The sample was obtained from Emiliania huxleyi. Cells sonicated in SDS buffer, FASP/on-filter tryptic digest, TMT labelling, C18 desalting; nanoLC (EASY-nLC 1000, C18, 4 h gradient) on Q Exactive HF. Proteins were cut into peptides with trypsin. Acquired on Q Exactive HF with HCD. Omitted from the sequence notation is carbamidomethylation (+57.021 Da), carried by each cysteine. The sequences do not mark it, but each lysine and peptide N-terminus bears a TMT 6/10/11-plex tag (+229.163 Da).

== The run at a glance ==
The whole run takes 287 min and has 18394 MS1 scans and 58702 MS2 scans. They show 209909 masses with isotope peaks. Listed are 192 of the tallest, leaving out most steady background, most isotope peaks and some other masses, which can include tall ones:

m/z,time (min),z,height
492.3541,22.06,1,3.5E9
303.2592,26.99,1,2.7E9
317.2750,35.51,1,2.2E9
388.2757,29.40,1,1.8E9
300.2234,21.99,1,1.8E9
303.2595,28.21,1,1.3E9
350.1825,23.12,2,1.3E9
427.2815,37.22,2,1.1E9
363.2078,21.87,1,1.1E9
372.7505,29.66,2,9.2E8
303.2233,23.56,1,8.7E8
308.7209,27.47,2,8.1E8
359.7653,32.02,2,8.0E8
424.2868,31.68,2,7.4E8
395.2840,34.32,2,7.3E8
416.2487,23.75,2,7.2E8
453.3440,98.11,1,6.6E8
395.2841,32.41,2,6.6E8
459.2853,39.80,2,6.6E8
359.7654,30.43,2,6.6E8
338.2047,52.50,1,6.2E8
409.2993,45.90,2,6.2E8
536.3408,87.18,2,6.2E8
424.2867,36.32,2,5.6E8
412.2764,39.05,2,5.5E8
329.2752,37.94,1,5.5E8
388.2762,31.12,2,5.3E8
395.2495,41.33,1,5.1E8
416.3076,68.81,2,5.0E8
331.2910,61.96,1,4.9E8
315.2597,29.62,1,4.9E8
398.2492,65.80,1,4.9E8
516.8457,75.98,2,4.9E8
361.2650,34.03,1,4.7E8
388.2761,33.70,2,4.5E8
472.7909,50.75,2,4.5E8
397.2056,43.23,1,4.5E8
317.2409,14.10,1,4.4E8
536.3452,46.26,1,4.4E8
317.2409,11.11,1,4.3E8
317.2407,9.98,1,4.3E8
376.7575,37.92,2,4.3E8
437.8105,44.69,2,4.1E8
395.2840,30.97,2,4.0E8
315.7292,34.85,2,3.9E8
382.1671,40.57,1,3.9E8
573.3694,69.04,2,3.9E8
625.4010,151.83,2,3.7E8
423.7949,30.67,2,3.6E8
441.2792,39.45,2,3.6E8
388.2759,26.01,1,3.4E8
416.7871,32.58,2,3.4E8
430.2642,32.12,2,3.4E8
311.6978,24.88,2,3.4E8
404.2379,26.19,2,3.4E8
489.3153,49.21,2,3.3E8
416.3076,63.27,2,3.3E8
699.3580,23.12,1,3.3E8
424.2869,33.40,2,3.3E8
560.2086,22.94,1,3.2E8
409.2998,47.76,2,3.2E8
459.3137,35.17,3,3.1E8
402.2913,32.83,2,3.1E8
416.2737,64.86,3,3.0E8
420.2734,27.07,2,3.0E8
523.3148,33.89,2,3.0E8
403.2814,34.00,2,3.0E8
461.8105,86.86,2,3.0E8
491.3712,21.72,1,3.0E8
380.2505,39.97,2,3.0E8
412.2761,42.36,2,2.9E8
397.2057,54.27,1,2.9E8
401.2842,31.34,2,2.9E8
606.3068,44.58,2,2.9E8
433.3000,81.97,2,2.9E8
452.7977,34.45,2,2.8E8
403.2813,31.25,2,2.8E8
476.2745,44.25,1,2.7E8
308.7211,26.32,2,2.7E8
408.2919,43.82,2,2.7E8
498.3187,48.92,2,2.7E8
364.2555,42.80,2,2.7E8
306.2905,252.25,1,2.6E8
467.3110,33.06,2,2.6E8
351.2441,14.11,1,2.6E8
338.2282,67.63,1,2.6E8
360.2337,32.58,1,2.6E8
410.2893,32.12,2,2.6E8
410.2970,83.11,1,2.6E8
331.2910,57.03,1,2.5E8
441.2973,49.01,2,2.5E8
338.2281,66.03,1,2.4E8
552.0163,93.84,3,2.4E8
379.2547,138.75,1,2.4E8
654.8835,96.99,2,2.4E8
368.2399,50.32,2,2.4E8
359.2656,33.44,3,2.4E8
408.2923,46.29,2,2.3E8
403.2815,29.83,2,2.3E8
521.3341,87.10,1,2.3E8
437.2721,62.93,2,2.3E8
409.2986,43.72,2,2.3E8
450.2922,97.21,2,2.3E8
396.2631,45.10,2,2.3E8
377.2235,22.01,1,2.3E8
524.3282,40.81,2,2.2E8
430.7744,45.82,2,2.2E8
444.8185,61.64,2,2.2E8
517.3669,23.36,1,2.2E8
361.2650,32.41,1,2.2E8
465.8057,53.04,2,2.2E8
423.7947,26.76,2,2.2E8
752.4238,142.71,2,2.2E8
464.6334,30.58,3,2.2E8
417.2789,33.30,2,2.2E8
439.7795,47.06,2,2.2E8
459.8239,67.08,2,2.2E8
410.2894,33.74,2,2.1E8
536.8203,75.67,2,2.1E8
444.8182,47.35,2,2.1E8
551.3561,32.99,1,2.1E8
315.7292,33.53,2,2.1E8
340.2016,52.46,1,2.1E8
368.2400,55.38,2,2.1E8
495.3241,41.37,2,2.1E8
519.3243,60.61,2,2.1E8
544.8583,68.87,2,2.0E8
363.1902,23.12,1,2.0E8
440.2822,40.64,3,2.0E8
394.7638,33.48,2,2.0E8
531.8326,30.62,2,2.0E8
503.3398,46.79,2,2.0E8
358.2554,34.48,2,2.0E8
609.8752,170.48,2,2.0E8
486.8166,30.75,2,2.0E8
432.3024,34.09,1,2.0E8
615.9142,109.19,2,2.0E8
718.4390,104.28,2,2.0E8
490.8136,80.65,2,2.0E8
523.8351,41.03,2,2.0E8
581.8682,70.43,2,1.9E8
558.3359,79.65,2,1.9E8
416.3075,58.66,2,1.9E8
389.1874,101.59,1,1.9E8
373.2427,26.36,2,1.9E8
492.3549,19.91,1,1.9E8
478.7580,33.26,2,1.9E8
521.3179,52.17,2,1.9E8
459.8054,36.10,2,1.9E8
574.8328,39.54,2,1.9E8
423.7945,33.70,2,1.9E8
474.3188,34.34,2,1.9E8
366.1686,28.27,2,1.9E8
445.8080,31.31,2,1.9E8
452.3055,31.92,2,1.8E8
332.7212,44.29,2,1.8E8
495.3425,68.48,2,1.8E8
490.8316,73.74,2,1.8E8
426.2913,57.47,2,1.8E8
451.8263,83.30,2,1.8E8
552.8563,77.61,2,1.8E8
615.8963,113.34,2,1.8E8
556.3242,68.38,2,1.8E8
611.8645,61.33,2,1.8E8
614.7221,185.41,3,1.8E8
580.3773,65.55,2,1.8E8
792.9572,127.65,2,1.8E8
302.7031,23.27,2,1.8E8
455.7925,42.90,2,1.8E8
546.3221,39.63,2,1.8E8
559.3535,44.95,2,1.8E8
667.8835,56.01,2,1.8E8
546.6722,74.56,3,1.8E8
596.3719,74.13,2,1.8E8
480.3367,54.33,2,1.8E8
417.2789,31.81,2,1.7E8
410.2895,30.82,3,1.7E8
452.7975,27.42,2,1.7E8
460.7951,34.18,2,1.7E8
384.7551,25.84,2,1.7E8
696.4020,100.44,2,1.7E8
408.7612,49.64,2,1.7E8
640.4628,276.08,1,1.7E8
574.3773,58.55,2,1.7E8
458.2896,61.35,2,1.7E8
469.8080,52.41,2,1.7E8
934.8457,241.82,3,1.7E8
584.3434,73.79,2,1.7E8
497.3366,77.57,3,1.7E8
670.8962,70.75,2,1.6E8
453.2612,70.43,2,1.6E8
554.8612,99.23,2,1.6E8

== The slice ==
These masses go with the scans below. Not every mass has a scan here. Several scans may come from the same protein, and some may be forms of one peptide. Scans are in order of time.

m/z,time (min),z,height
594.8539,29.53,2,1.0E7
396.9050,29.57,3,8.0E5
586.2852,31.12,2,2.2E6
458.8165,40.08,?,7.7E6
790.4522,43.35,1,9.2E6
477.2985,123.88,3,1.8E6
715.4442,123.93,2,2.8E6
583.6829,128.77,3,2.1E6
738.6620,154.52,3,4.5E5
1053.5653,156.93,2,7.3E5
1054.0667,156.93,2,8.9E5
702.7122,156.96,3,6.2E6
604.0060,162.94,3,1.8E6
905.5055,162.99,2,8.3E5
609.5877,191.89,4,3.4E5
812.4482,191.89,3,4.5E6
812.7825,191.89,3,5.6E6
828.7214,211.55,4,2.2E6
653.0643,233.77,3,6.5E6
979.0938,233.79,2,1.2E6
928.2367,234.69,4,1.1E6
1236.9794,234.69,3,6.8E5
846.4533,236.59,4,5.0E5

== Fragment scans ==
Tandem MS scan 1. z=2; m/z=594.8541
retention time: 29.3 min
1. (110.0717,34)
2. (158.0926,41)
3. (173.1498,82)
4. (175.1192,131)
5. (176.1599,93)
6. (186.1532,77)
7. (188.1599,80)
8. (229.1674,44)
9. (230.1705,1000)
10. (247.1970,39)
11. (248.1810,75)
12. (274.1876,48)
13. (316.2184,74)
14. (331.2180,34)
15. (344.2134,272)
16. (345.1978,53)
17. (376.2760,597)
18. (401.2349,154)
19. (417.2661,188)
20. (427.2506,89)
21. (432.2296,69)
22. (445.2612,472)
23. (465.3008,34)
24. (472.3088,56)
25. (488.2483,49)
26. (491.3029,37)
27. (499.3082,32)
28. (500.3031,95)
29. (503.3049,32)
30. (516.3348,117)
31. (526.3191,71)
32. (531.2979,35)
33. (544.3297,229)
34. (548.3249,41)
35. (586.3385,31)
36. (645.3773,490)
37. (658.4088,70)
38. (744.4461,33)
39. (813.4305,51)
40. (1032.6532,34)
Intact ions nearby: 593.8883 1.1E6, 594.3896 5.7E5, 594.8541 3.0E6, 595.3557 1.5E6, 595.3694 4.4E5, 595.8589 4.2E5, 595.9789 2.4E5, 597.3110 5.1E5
What each peak is:
376.28	y1
491.30	y2
548.32	y3
645.38	y4
744.45	y5
344.21	b1
445.26	b2
544.33	b3
813.43	b6
531.30	y3-NH3
427.25	b2-H2O
526.32	b3-H2O
316.22	a1
417.27	a2
516.33	a3
586.34	parent-NH3²⁺
230.17	tag ion
Proposed peptide: NTVPGDK (0.99)

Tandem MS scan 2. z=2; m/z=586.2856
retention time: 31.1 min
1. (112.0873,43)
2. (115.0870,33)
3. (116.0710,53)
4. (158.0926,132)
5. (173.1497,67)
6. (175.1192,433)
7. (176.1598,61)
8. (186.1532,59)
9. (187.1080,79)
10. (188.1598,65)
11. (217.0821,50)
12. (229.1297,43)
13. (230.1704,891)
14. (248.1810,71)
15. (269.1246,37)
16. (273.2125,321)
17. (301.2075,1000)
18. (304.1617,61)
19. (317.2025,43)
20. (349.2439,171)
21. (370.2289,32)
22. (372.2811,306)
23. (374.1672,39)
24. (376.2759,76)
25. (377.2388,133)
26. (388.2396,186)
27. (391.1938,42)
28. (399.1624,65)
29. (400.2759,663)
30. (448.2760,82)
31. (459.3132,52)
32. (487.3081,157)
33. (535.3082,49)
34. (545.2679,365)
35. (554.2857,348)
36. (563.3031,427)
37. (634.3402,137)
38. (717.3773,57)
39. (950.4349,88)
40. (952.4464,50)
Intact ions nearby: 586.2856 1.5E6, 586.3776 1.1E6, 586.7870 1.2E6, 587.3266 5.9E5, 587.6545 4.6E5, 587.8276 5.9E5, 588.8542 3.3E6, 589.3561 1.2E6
What each peak is:
175.12	y1
304.16	y2
391.19	y3
377.24	b1
448.28	b2
563.30	b3
634.34	b4
158.09	y1-NH3
374.17	y3-NH3
545.27	y5-CH4SO
717.38	b5-CH4SO
349.24	a1
535.31	a3
554.29	parent-CH4SO²⁺
112.09	imm R-NH3
230.17	tag ion
Proposed peptide: FADAM[Oxidation]SER (0.95)

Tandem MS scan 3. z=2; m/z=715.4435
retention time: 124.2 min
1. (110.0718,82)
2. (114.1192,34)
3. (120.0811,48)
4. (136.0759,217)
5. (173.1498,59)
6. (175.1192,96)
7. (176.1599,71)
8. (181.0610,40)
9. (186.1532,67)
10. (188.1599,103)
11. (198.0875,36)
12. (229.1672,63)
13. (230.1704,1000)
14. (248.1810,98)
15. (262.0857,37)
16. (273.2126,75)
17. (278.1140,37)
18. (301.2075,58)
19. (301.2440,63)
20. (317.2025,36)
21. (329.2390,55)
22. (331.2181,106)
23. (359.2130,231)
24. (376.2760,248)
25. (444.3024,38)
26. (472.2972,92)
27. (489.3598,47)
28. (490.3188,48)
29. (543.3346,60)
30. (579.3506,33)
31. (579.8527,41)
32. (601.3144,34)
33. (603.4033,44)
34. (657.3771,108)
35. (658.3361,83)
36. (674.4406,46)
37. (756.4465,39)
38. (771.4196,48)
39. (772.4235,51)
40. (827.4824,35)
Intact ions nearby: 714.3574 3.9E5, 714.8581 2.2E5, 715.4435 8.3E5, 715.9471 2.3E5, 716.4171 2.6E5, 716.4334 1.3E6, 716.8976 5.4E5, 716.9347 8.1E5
What each peak is:
376.28	y1
490.32	y2
603.40	y3
674.44	y4
359.21	b1
472.30	b2
543.33	b3
657.38	b4
756.45	b5
827.48	b6
331.22	a1
444.30	a2
230.17	tag ion
Proposed peptide: ELANVALNK (0.99)

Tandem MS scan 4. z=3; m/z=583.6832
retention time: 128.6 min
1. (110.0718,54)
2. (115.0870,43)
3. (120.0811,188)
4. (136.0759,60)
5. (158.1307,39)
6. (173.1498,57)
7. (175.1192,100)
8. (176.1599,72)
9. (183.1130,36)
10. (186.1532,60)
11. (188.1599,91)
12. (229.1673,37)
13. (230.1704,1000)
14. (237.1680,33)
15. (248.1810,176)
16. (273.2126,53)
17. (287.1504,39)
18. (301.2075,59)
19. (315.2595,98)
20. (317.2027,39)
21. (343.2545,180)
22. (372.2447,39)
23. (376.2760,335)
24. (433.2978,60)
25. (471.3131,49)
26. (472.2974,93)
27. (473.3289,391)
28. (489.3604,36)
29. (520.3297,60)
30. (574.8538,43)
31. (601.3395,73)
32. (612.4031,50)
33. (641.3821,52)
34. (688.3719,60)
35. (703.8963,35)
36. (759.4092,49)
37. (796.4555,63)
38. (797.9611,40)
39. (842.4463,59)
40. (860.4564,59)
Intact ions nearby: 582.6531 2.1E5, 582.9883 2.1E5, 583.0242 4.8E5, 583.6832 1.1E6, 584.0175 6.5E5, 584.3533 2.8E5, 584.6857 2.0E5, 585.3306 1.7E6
What each peak is:
376.28	y1
473.33	y2
237.17	y2²⁺
574.85	y8²⁺
703.90	y10²⁺
343.25	b1
472.30	b2
601.34	b3
688.37	b4
759.41	b5
860.46	b6
612.40	y3-NH3
842.45	b6-H2O
315.26	a1
120.08	imm F
230.17	tag ion
Proposed peptide: LEESATIFRPK (0.99)

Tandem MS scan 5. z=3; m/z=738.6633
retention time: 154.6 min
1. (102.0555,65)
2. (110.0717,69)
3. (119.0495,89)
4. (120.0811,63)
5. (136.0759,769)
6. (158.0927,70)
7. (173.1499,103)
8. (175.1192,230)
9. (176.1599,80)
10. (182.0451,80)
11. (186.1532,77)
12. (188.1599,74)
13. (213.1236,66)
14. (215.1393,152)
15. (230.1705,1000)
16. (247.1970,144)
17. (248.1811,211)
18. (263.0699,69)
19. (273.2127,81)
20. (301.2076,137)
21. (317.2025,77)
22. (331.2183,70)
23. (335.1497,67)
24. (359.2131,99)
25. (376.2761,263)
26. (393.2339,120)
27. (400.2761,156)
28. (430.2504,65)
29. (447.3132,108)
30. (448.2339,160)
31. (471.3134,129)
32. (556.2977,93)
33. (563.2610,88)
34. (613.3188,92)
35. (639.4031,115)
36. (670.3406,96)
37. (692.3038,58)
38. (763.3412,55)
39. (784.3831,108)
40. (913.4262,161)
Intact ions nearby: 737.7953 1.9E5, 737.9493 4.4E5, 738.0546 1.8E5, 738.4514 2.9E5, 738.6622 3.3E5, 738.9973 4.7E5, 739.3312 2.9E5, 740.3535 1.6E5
What each peak is:
175.12	y1
335.15	y2
448.23	y3
563.26	y4
692.30	y5
763.34	y6
393.23	b1
556.30	b2
613.32	b3
670.34	b4
784.38	b5
913.43	b6
158.09	y1-NH3
102.06	imm E
136.08	imm Y
230.17	tag ion
Proposed peptide: YYGGNEYIDM[Oxidation]AEDLCR (0.99)

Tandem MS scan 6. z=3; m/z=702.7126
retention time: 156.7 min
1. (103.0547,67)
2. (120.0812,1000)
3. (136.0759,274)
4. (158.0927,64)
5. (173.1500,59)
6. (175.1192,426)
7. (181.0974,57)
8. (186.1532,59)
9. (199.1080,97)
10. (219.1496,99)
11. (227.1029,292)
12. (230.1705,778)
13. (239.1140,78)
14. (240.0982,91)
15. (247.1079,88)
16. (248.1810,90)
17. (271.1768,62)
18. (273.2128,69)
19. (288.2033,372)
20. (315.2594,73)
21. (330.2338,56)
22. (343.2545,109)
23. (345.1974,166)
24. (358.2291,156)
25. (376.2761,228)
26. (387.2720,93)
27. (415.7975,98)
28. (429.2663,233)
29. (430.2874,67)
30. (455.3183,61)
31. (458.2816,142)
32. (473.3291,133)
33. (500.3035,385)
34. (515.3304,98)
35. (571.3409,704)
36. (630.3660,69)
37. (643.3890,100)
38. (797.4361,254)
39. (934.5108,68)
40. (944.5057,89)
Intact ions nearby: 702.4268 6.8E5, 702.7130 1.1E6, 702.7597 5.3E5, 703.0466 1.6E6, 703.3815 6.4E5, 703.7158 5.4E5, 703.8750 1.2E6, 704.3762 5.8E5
What each peak is:
175.12	y1
288.20	y2
387.27	y3
515.33	y4
643.39	y5
934.51	y7
358.23	b1
429.27	b2
500.30	b3
571.34	b4
797.44	b6
944.51	b7
158.09	y1-NH3
271.18	y2-NH3
330.23	a1
199.11	int(PE-CO)
227.10	int(PE)
120.08	imm F
136.08	imm Y
230.17	tag ion
Proposed peptide: QAAAPEFVEYQQQVLR (0.99)

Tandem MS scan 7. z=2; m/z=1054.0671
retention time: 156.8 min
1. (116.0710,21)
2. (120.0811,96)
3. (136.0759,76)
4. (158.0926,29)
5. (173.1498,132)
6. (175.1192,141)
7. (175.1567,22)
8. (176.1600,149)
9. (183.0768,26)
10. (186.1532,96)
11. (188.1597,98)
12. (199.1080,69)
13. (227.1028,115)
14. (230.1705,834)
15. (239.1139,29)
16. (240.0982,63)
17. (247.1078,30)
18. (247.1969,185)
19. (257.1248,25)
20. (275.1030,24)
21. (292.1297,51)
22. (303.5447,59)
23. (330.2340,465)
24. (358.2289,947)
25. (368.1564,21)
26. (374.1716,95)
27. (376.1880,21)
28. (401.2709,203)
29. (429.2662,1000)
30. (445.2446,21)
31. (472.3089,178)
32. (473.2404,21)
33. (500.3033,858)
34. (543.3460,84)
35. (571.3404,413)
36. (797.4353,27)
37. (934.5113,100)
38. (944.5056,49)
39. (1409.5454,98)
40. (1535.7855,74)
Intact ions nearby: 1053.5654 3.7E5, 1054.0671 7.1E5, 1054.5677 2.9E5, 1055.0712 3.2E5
What each peak is:
175.12	y1
934.51	y7
1535.79	y12
358.23	b1
429.27	b2
500.30	b3
571.34	b4
797.44	b6
944.51	b7
158.09	y1-NH3
330.23	a1
401.27	a2
472.31	a3
543.35	a4
199.11	int(PE-CO)
227.10	int(PE)
257.12	int(QQ)
292.13	int(YQ)
374.17	int(PEF)
376.19	int(EFV)
473.24	int(PEFV)
120.08	imm F
136.08	imm Y
230.17	tag ion
Proposed peptide: QAAAPEFVEYQQQVLR picked at isotope +1 (0.99)

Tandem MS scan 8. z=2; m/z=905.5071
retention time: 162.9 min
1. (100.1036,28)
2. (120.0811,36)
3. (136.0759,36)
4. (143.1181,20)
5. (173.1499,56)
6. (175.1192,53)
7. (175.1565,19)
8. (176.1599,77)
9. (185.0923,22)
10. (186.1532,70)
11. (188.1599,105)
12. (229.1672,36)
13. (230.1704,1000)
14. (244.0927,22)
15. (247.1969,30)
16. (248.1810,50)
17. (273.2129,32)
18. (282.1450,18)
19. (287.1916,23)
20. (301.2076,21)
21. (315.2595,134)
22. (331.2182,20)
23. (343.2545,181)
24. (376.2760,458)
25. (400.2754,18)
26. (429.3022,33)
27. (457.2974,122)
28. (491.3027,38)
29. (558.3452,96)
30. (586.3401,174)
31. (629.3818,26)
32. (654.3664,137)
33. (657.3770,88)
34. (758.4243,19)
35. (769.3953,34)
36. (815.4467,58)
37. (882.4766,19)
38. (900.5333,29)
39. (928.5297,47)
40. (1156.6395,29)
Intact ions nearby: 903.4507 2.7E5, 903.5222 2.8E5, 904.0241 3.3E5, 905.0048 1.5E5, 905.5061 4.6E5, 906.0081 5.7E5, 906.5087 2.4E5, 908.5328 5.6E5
What each peak is:
376.28	y1
491.30	y2
654.37	y3
769.40	y4
882.48	y5
343.25	b1
457.30	b2
586.34	b3
657.38	b4
758.42	b5
815.45	b6
928.53	b7
1156.64	b9
315.26	a1
429.30	a2
558.35	a3
629.38	a4
900.53	a7
244.09	int(NE)
136.08	imm Y
230.17	tag ion
Proposed peptide: LNEATGIIDYDK (0.99)

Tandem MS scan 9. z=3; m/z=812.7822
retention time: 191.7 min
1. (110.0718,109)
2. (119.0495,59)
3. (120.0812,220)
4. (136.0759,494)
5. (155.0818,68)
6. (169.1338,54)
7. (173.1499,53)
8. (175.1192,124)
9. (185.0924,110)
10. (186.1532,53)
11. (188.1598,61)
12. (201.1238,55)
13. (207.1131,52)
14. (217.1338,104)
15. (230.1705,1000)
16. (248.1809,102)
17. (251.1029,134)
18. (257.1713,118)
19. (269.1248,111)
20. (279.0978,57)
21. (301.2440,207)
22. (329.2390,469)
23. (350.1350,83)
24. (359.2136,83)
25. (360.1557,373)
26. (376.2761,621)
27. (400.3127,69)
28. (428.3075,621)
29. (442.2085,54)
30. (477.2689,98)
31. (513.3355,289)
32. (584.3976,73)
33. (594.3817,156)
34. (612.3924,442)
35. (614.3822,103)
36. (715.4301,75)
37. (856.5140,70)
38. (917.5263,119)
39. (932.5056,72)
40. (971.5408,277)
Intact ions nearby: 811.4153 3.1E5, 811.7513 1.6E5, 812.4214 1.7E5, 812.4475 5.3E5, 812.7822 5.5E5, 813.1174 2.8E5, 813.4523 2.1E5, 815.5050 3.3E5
What each peak is:
376.28	y1
513.34	y2
257.17	y2²⁺
614.38	y3
715.43	y4
917.53	y6
329.24	b1
428.31	b2
612.39	b4
856.51	b6
971.54	b7
594.38	b4-H2O
301.24	a1
400.31	a2
584.40	a4
185.09	int(PS)
201.12	int(VT)
251.10	int(DY-CO)
279.10	int(DY)
350.14	int(DYA)
360.16	int(PFD)
110.07	imm H
120.08	imm F
136.08	imm Y
230.17	tag ion
Proposed peptide: VVPSPFDYADVVTTTTHK picked at isotope +1 (0.99)

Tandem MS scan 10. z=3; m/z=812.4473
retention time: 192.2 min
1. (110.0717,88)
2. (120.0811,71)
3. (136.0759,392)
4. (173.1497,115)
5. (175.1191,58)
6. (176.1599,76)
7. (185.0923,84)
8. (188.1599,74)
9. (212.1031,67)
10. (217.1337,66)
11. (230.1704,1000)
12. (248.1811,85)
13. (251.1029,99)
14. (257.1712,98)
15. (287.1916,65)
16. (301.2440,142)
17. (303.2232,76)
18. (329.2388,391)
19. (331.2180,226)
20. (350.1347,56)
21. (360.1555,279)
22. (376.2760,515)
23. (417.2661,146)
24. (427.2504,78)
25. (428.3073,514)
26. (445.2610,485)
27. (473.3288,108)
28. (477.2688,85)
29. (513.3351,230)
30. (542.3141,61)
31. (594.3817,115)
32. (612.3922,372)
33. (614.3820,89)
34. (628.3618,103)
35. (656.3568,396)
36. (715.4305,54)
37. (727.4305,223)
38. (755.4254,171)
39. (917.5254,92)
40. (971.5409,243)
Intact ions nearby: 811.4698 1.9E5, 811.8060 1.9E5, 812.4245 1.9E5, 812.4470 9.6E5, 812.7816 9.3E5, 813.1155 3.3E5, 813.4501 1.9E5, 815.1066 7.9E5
What each peak is:
376.28	y1
513.34	y2
257.17	y2²⁺
614.38	y3
715.43	y4
917.53	y6
329.24	b1
428.31	b2
612.39	b4
971.54	b7
594.38	b4-H2O
301.24	a1
185.09	int(PS)
350.13	int(DYA)
360.16	int(PFD)
110.07	imm H
120.08	imm F
136.08	imm Y
230.17	tag ion
Proposed peptide: VVPSPFDYADVVTTTTHK (0.99)

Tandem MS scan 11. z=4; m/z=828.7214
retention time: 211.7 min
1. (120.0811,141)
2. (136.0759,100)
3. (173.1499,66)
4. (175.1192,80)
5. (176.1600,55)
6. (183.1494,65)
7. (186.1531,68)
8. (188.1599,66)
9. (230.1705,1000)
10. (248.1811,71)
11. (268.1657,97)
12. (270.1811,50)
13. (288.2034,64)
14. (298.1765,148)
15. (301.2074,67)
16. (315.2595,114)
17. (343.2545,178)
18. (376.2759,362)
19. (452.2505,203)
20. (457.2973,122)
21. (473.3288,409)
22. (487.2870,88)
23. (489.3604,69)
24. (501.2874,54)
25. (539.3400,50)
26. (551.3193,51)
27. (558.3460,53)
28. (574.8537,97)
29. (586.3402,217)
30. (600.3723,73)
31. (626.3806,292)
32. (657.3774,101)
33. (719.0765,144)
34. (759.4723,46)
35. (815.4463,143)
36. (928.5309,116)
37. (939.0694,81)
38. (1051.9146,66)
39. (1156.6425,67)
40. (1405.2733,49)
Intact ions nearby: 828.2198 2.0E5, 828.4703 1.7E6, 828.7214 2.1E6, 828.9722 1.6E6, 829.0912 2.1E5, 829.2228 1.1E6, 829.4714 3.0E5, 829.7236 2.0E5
What each peak is:
376.28	y1
473.33	y2
574.85	y8²⁺
939.07	y12²⁺
626.38	y12³⁺
719.08	y14³⁺
343.25	b1
457.30	b2
586.34	b3
657.38	b4
815.45	b6
928.53	b7
1156.64	b9
759.47	y4-NH3
315.26	a1
558.35	a3
120.08	imm F
136.08	imm Y
230.17	tag ion
Proposed peptide: LNEATGIIDYDKLEESATIFRPK picked at isotope +1 (0.99)

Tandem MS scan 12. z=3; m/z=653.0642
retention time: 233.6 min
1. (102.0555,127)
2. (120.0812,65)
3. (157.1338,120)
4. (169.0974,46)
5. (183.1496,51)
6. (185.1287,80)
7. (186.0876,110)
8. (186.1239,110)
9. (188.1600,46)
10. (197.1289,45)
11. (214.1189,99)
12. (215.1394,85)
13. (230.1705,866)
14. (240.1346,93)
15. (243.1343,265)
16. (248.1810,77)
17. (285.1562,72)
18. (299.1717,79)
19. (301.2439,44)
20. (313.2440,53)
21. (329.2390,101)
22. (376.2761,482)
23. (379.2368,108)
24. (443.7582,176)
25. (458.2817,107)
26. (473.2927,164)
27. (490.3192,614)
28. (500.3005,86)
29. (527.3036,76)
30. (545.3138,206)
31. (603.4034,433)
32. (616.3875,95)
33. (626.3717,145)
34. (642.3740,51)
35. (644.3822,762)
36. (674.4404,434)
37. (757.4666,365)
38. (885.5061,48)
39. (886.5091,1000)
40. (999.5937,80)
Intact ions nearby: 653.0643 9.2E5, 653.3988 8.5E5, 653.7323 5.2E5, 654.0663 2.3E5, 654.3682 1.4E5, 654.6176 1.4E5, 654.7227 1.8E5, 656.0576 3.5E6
Relative to scan 3, the neutral mass is about 527.30 Da heavier. The peaks in common include that scan's y1, y2, y3 and y4. Shifted by that mass: that scan's b1 to 886.51 (b6 here), b2 to 999.59 (b7 here).
What each peak is:
376.28	y1
490.32	y2
603.40	y3
674.44	y4
329.24	b1
458.28	b2
545.31	b3
644.38	b4
757.47	b5
886.51	b6
999.59	b7
473.29	y2-NH3
527.30	b3-H2O
626.37	b4-H2O
301.24	a1
616.39	a4
157.13	int(LA-CO)
185.13	int(LA)
186.09	int(AN)
186.12	int(NV-CO)
214.12	int(NV)
215.14	int(LE-CO)
243.13	int(LE)
285.16	int(ANV)
299.17	int(LAN)
102.06	imm E
230.17	tag ion
Proposed peptide: VESVLELANVALNK (0.99)

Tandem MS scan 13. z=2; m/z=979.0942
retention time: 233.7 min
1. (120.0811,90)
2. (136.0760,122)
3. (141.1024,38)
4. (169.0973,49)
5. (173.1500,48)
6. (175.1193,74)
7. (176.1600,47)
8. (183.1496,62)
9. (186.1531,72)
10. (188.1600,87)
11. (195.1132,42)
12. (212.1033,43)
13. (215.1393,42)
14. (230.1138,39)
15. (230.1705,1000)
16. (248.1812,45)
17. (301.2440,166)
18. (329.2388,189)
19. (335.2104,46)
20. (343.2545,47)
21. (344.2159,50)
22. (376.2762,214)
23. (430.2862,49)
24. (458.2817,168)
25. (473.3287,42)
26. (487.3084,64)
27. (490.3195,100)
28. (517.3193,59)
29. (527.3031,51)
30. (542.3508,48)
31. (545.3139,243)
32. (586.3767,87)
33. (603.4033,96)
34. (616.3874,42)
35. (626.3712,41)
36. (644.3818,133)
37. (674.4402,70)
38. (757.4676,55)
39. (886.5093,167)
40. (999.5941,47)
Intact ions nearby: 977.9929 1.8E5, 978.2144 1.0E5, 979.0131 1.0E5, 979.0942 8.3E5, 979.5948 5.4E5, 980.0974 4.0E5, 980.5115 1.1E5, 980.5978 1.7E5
Same neutral mass as scan 12, in a different charge state and at about the same time. The peaks in common include that scan's b4, b5, b6, b7, y1, y2, y3 and y4.
What each peak is:
376.28	y1
490.32	y2
603.40	y3
674.44	y4
329.24	b1
458.28	b2
545.31	b3
644.38	b4
757.47	b5
886.51	b6
999.59	b7
586.38	y3-NH3
527.30	b3-H2O
626.37	b4-H2O
301.24	a1
430.29	a2
517.32	a3
616.39	a4
230.17	tag ion
Proposed peptide: VESVLELANVALNK (0.99)

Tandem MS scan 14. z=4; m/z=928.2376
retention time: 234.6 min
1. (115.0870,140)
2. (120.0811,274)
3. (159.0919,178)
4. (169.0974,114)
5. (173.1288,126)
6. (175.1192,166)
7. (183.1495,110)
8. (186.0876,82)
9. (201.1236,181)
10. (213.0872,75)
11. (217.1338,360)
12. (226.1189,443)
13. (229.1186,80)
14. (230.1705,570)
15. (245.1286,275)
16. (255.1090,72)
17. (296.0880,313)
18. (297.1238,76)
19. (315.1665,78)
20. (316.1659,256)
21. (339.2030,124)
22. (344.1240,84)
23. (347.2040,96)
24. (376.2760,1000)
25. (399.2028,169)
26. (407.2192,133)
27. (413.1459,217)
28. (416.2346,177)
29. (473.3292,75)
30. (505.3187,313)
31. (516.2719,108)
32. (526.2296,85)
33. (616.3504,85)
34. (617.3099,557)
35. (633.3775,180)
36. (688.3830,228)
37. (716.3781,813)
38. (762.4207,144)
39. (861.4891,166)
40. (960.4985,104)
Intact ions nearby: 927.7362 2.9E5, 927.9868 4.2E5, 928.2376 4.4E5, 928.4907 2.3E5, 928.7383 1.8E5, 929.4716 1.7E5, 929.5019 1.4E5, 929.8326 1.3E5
What each peak is:
376.28	y1
505.32	y2
633.38	y3
762.42	y4
861.49	y5
416.23	b2
617.31	b4
716.38	b5
960.50	b7
616.35	y3-NH3
688.38	a5
173.13	int(SL-CO)
186.09	int(NA)
201.12	int(SL)
213.09	int(DP)
217.13	int(PF-CO)
226.12	int(PQ)
229.12	int(DI)
245.13	int(PF)
315.17	int(SLN)
316.17	int(PFA)
339.20	int(PQL)
120.08	imm F
230.17	tag ion
Proposed peptide: ADSNVPFATSLNASLAETDPQLFDIVEQEK picked at isotope +2 (0.90)

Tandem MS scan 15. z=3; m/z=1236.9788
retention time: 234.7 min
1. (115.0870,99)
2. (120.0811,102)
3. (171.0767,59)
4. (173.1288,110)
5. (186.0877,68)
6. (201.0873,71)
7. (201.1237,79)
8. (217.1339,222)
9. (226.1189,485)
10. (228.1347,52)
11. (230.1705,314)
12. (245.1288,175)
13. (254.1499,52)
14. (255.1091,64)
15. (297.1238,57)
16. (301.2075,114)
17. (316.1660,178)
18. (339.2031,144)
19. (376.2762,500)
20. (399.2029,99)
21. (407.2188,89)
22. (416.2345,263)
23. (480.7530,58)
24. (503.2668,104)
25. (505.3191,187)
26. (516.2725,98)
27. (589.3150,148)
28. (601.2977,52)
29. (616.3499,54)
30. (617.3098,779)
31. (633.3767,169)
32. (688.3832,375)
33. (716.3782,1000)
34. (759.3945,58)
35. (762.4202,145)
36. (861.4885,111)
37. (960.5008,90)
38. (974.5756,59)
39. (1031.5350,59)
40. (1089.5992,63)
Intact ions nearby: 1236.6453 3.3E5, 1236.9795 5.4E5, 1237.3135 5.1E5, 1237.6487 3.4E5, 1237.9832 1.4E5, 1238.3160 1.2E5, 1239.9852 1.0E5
What each peak is:
376.28	y1
505.32	y2
633.38	y3
762.42	y4
861.49	y5
974.58	y6
1089.60	y7
301.21	b1
416.23	b2
503.27	b3
617.31	b4
716.38	b5
960.50	b7
1031.54	b8
616.35	y3-NH3
589.32	a4
688.38	a5
173.13	int(SL-CO)
186.09	int(NA)
201.09	int(AE)
201.12	int(SL)
217.13	int(PF-CO)
226.12	int(PQ)
228.13	int(LN)
245.13	int(PF)
316.17	int(PFA)
339.20	int(PQL)
601.30	int(PQLFD)
120.08	imm F
230.17	tag ion
Proposed peptide: ADSNVPFATSLNASLAETDPQLFDIVEQEK picked at isotope +1 (0.90)

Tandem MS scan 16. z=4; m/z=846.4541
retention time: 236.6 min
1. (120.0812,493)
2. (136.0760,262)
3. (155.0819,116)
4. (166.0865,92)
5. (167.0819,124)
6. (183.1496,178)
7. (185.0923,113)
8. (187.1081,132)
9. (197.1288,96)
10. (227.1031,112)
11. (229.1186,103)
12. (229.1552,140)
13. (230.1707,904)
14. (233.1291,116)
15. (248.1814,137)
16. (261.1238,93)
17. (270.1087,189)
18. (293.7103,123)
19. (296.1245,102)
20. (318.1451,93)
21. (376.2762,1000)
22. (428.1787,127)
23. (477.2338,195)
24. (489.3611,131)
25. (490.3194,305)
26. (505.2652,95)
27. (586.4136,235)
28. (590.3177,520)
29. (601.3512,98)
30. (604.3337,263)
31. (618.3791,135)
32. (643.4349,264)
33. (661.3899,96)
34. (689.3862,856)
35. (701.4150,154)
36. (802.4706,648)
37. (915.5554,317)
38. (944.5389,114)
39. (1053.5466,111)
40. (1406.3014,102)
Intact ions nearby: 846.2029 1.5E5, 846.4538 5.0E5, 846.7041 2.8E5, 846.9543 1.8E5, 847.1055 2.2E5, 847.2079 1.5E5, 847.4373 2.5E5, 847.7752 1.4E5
What each peak is:
376.28	y1
490.32	y2
618.38	y3
477.23	b2
590.32	b3
689.39	b4
802.47	b5
915.56	b6
601.35	y3-NH3
701.42	y4-CH4SO
944.54	y7-CH4SO
661.39	a4
167.08	int(PS-H2O)
185.09	int(PS)
187.11	int(SV)
229.12	int(LD)
428.18	int(PSEN)
120.08	imm F
230.17	tag ion
Proposed peptide: CSLVLIPSENFASQSVLDALGSVM[Oxidation]QNK picked at isotope +1 (0.85)

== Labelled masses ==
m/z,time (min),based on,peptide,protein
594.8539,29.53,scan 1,NTVPGDK,Serine hydroxymethyltransferase (A0A7S3TWL3)
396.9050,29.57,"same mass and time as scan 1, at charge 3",NTVPGDK,Serine hydroxymethyltransferase (A0A7S3TWL3)
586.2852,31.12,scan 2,FADAM[Oxidation]SER,Serine hydroxymethyltransferase (A0A7S3TWL3)
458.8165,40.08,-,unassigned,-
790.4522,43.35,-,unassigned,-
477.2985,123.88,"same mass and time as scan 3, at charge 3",ELANVALNK,Serine hydroxymethyltransferase (A0A7S3TWL3)
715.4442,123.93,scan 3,ELANVALNK,Serine hydroxymethyltransferase (A0A7S3TWL3)
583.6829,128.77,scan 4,LEESATIFRPK,Serine hydroxymethyltransferase (A0A7S3TWL3)
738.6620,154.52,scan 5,YYGGNEYIDM[Oxidation]AEDLCR,Serine hydroxymethyltransferase (A0A7S3TWL3)
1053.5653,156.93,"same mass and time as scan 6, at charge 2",QAAAPEFVEYQQQVLR,Serine hydroxymethyltransferase (A0A7S3TWL3)
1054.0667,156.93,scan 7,QAAAPEFVEYQQQVLR picked at isotope +1,Serine hydroxymethyltransferase (A0A7S3TWL3)
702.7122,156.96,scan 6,QAAAPEFVEYQQQVLR,Serine hydroxymethyltransferase (A0A7S3TWL3)
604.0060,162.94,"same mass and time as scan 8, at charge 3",LNEATGIIDYDK,Serine hydroxymethyltransferase (A0A7S3TWL3)
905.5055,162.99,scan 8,LNEATGIIDYDK,Serine hydroxymethyltransferase (A0A7S3TWL3)
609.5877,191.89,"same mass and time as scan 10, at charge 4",VVPSPFDYADVVTTTTHK,Serine hydroxymethyltransferase (A0A7S3TWL3)
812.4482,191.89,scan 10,VVPSPFDYADVVTTTTHK,Serine hydroxymethyltransferase (A0A7S3TWL3)
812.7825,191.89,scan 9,VVPSPFDYADVVTTTTHK picked at isotope +1,Serine hydroxymethyltransferase (A0A7S3TWL3)
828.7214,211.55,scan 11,LNEATGIIDYDKLEESATIFRPK picked at isotope +1,Serine hydroxymethyltransferase (A0A7S3TWL3)
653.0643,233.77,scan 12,VESVLELANVALNK,Serine hydroxymethyltransferase (A0A7S3TWL3)
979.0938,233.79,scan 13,VESVLELANVALNK,Serine hydroxymethyltransferase (A0A7S3TWL3)
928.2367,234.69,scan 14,ADSNVPFATSLNASLAETDPQLFDIVEQEK picked at isotope +2,Serine hydroxymethyltransferase (A0A7S3TWL3)
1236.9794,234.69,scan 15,ADSNVPFATSLNASLAETDPQLFDIVEQEK picked at isotope +1,Serine hydroxymethyltransferase (A0A7S3TWL3)
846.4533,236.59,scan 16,CSLVLIPSENFASQSVLDALGSVM[Oxidation]QNK picked at isotope +1,Serine hydroxymethyltransferase (A0A7S3TWL3)

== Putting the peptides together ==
- Scans 1, 2, 3, 4, 5, 6, 7, 8, 9, 10, 11, 12, 13, 14, 15 and 16: 12 peptides of Serine hydroxymethyltransferase (EHUX00137_LOCUS44726, A0A7S3TWL3). These scans cover residues 44-73, 78-104, 114-129, 207-229, 273-290, 350-365, 370-377 and 405-425 of its 519 residues.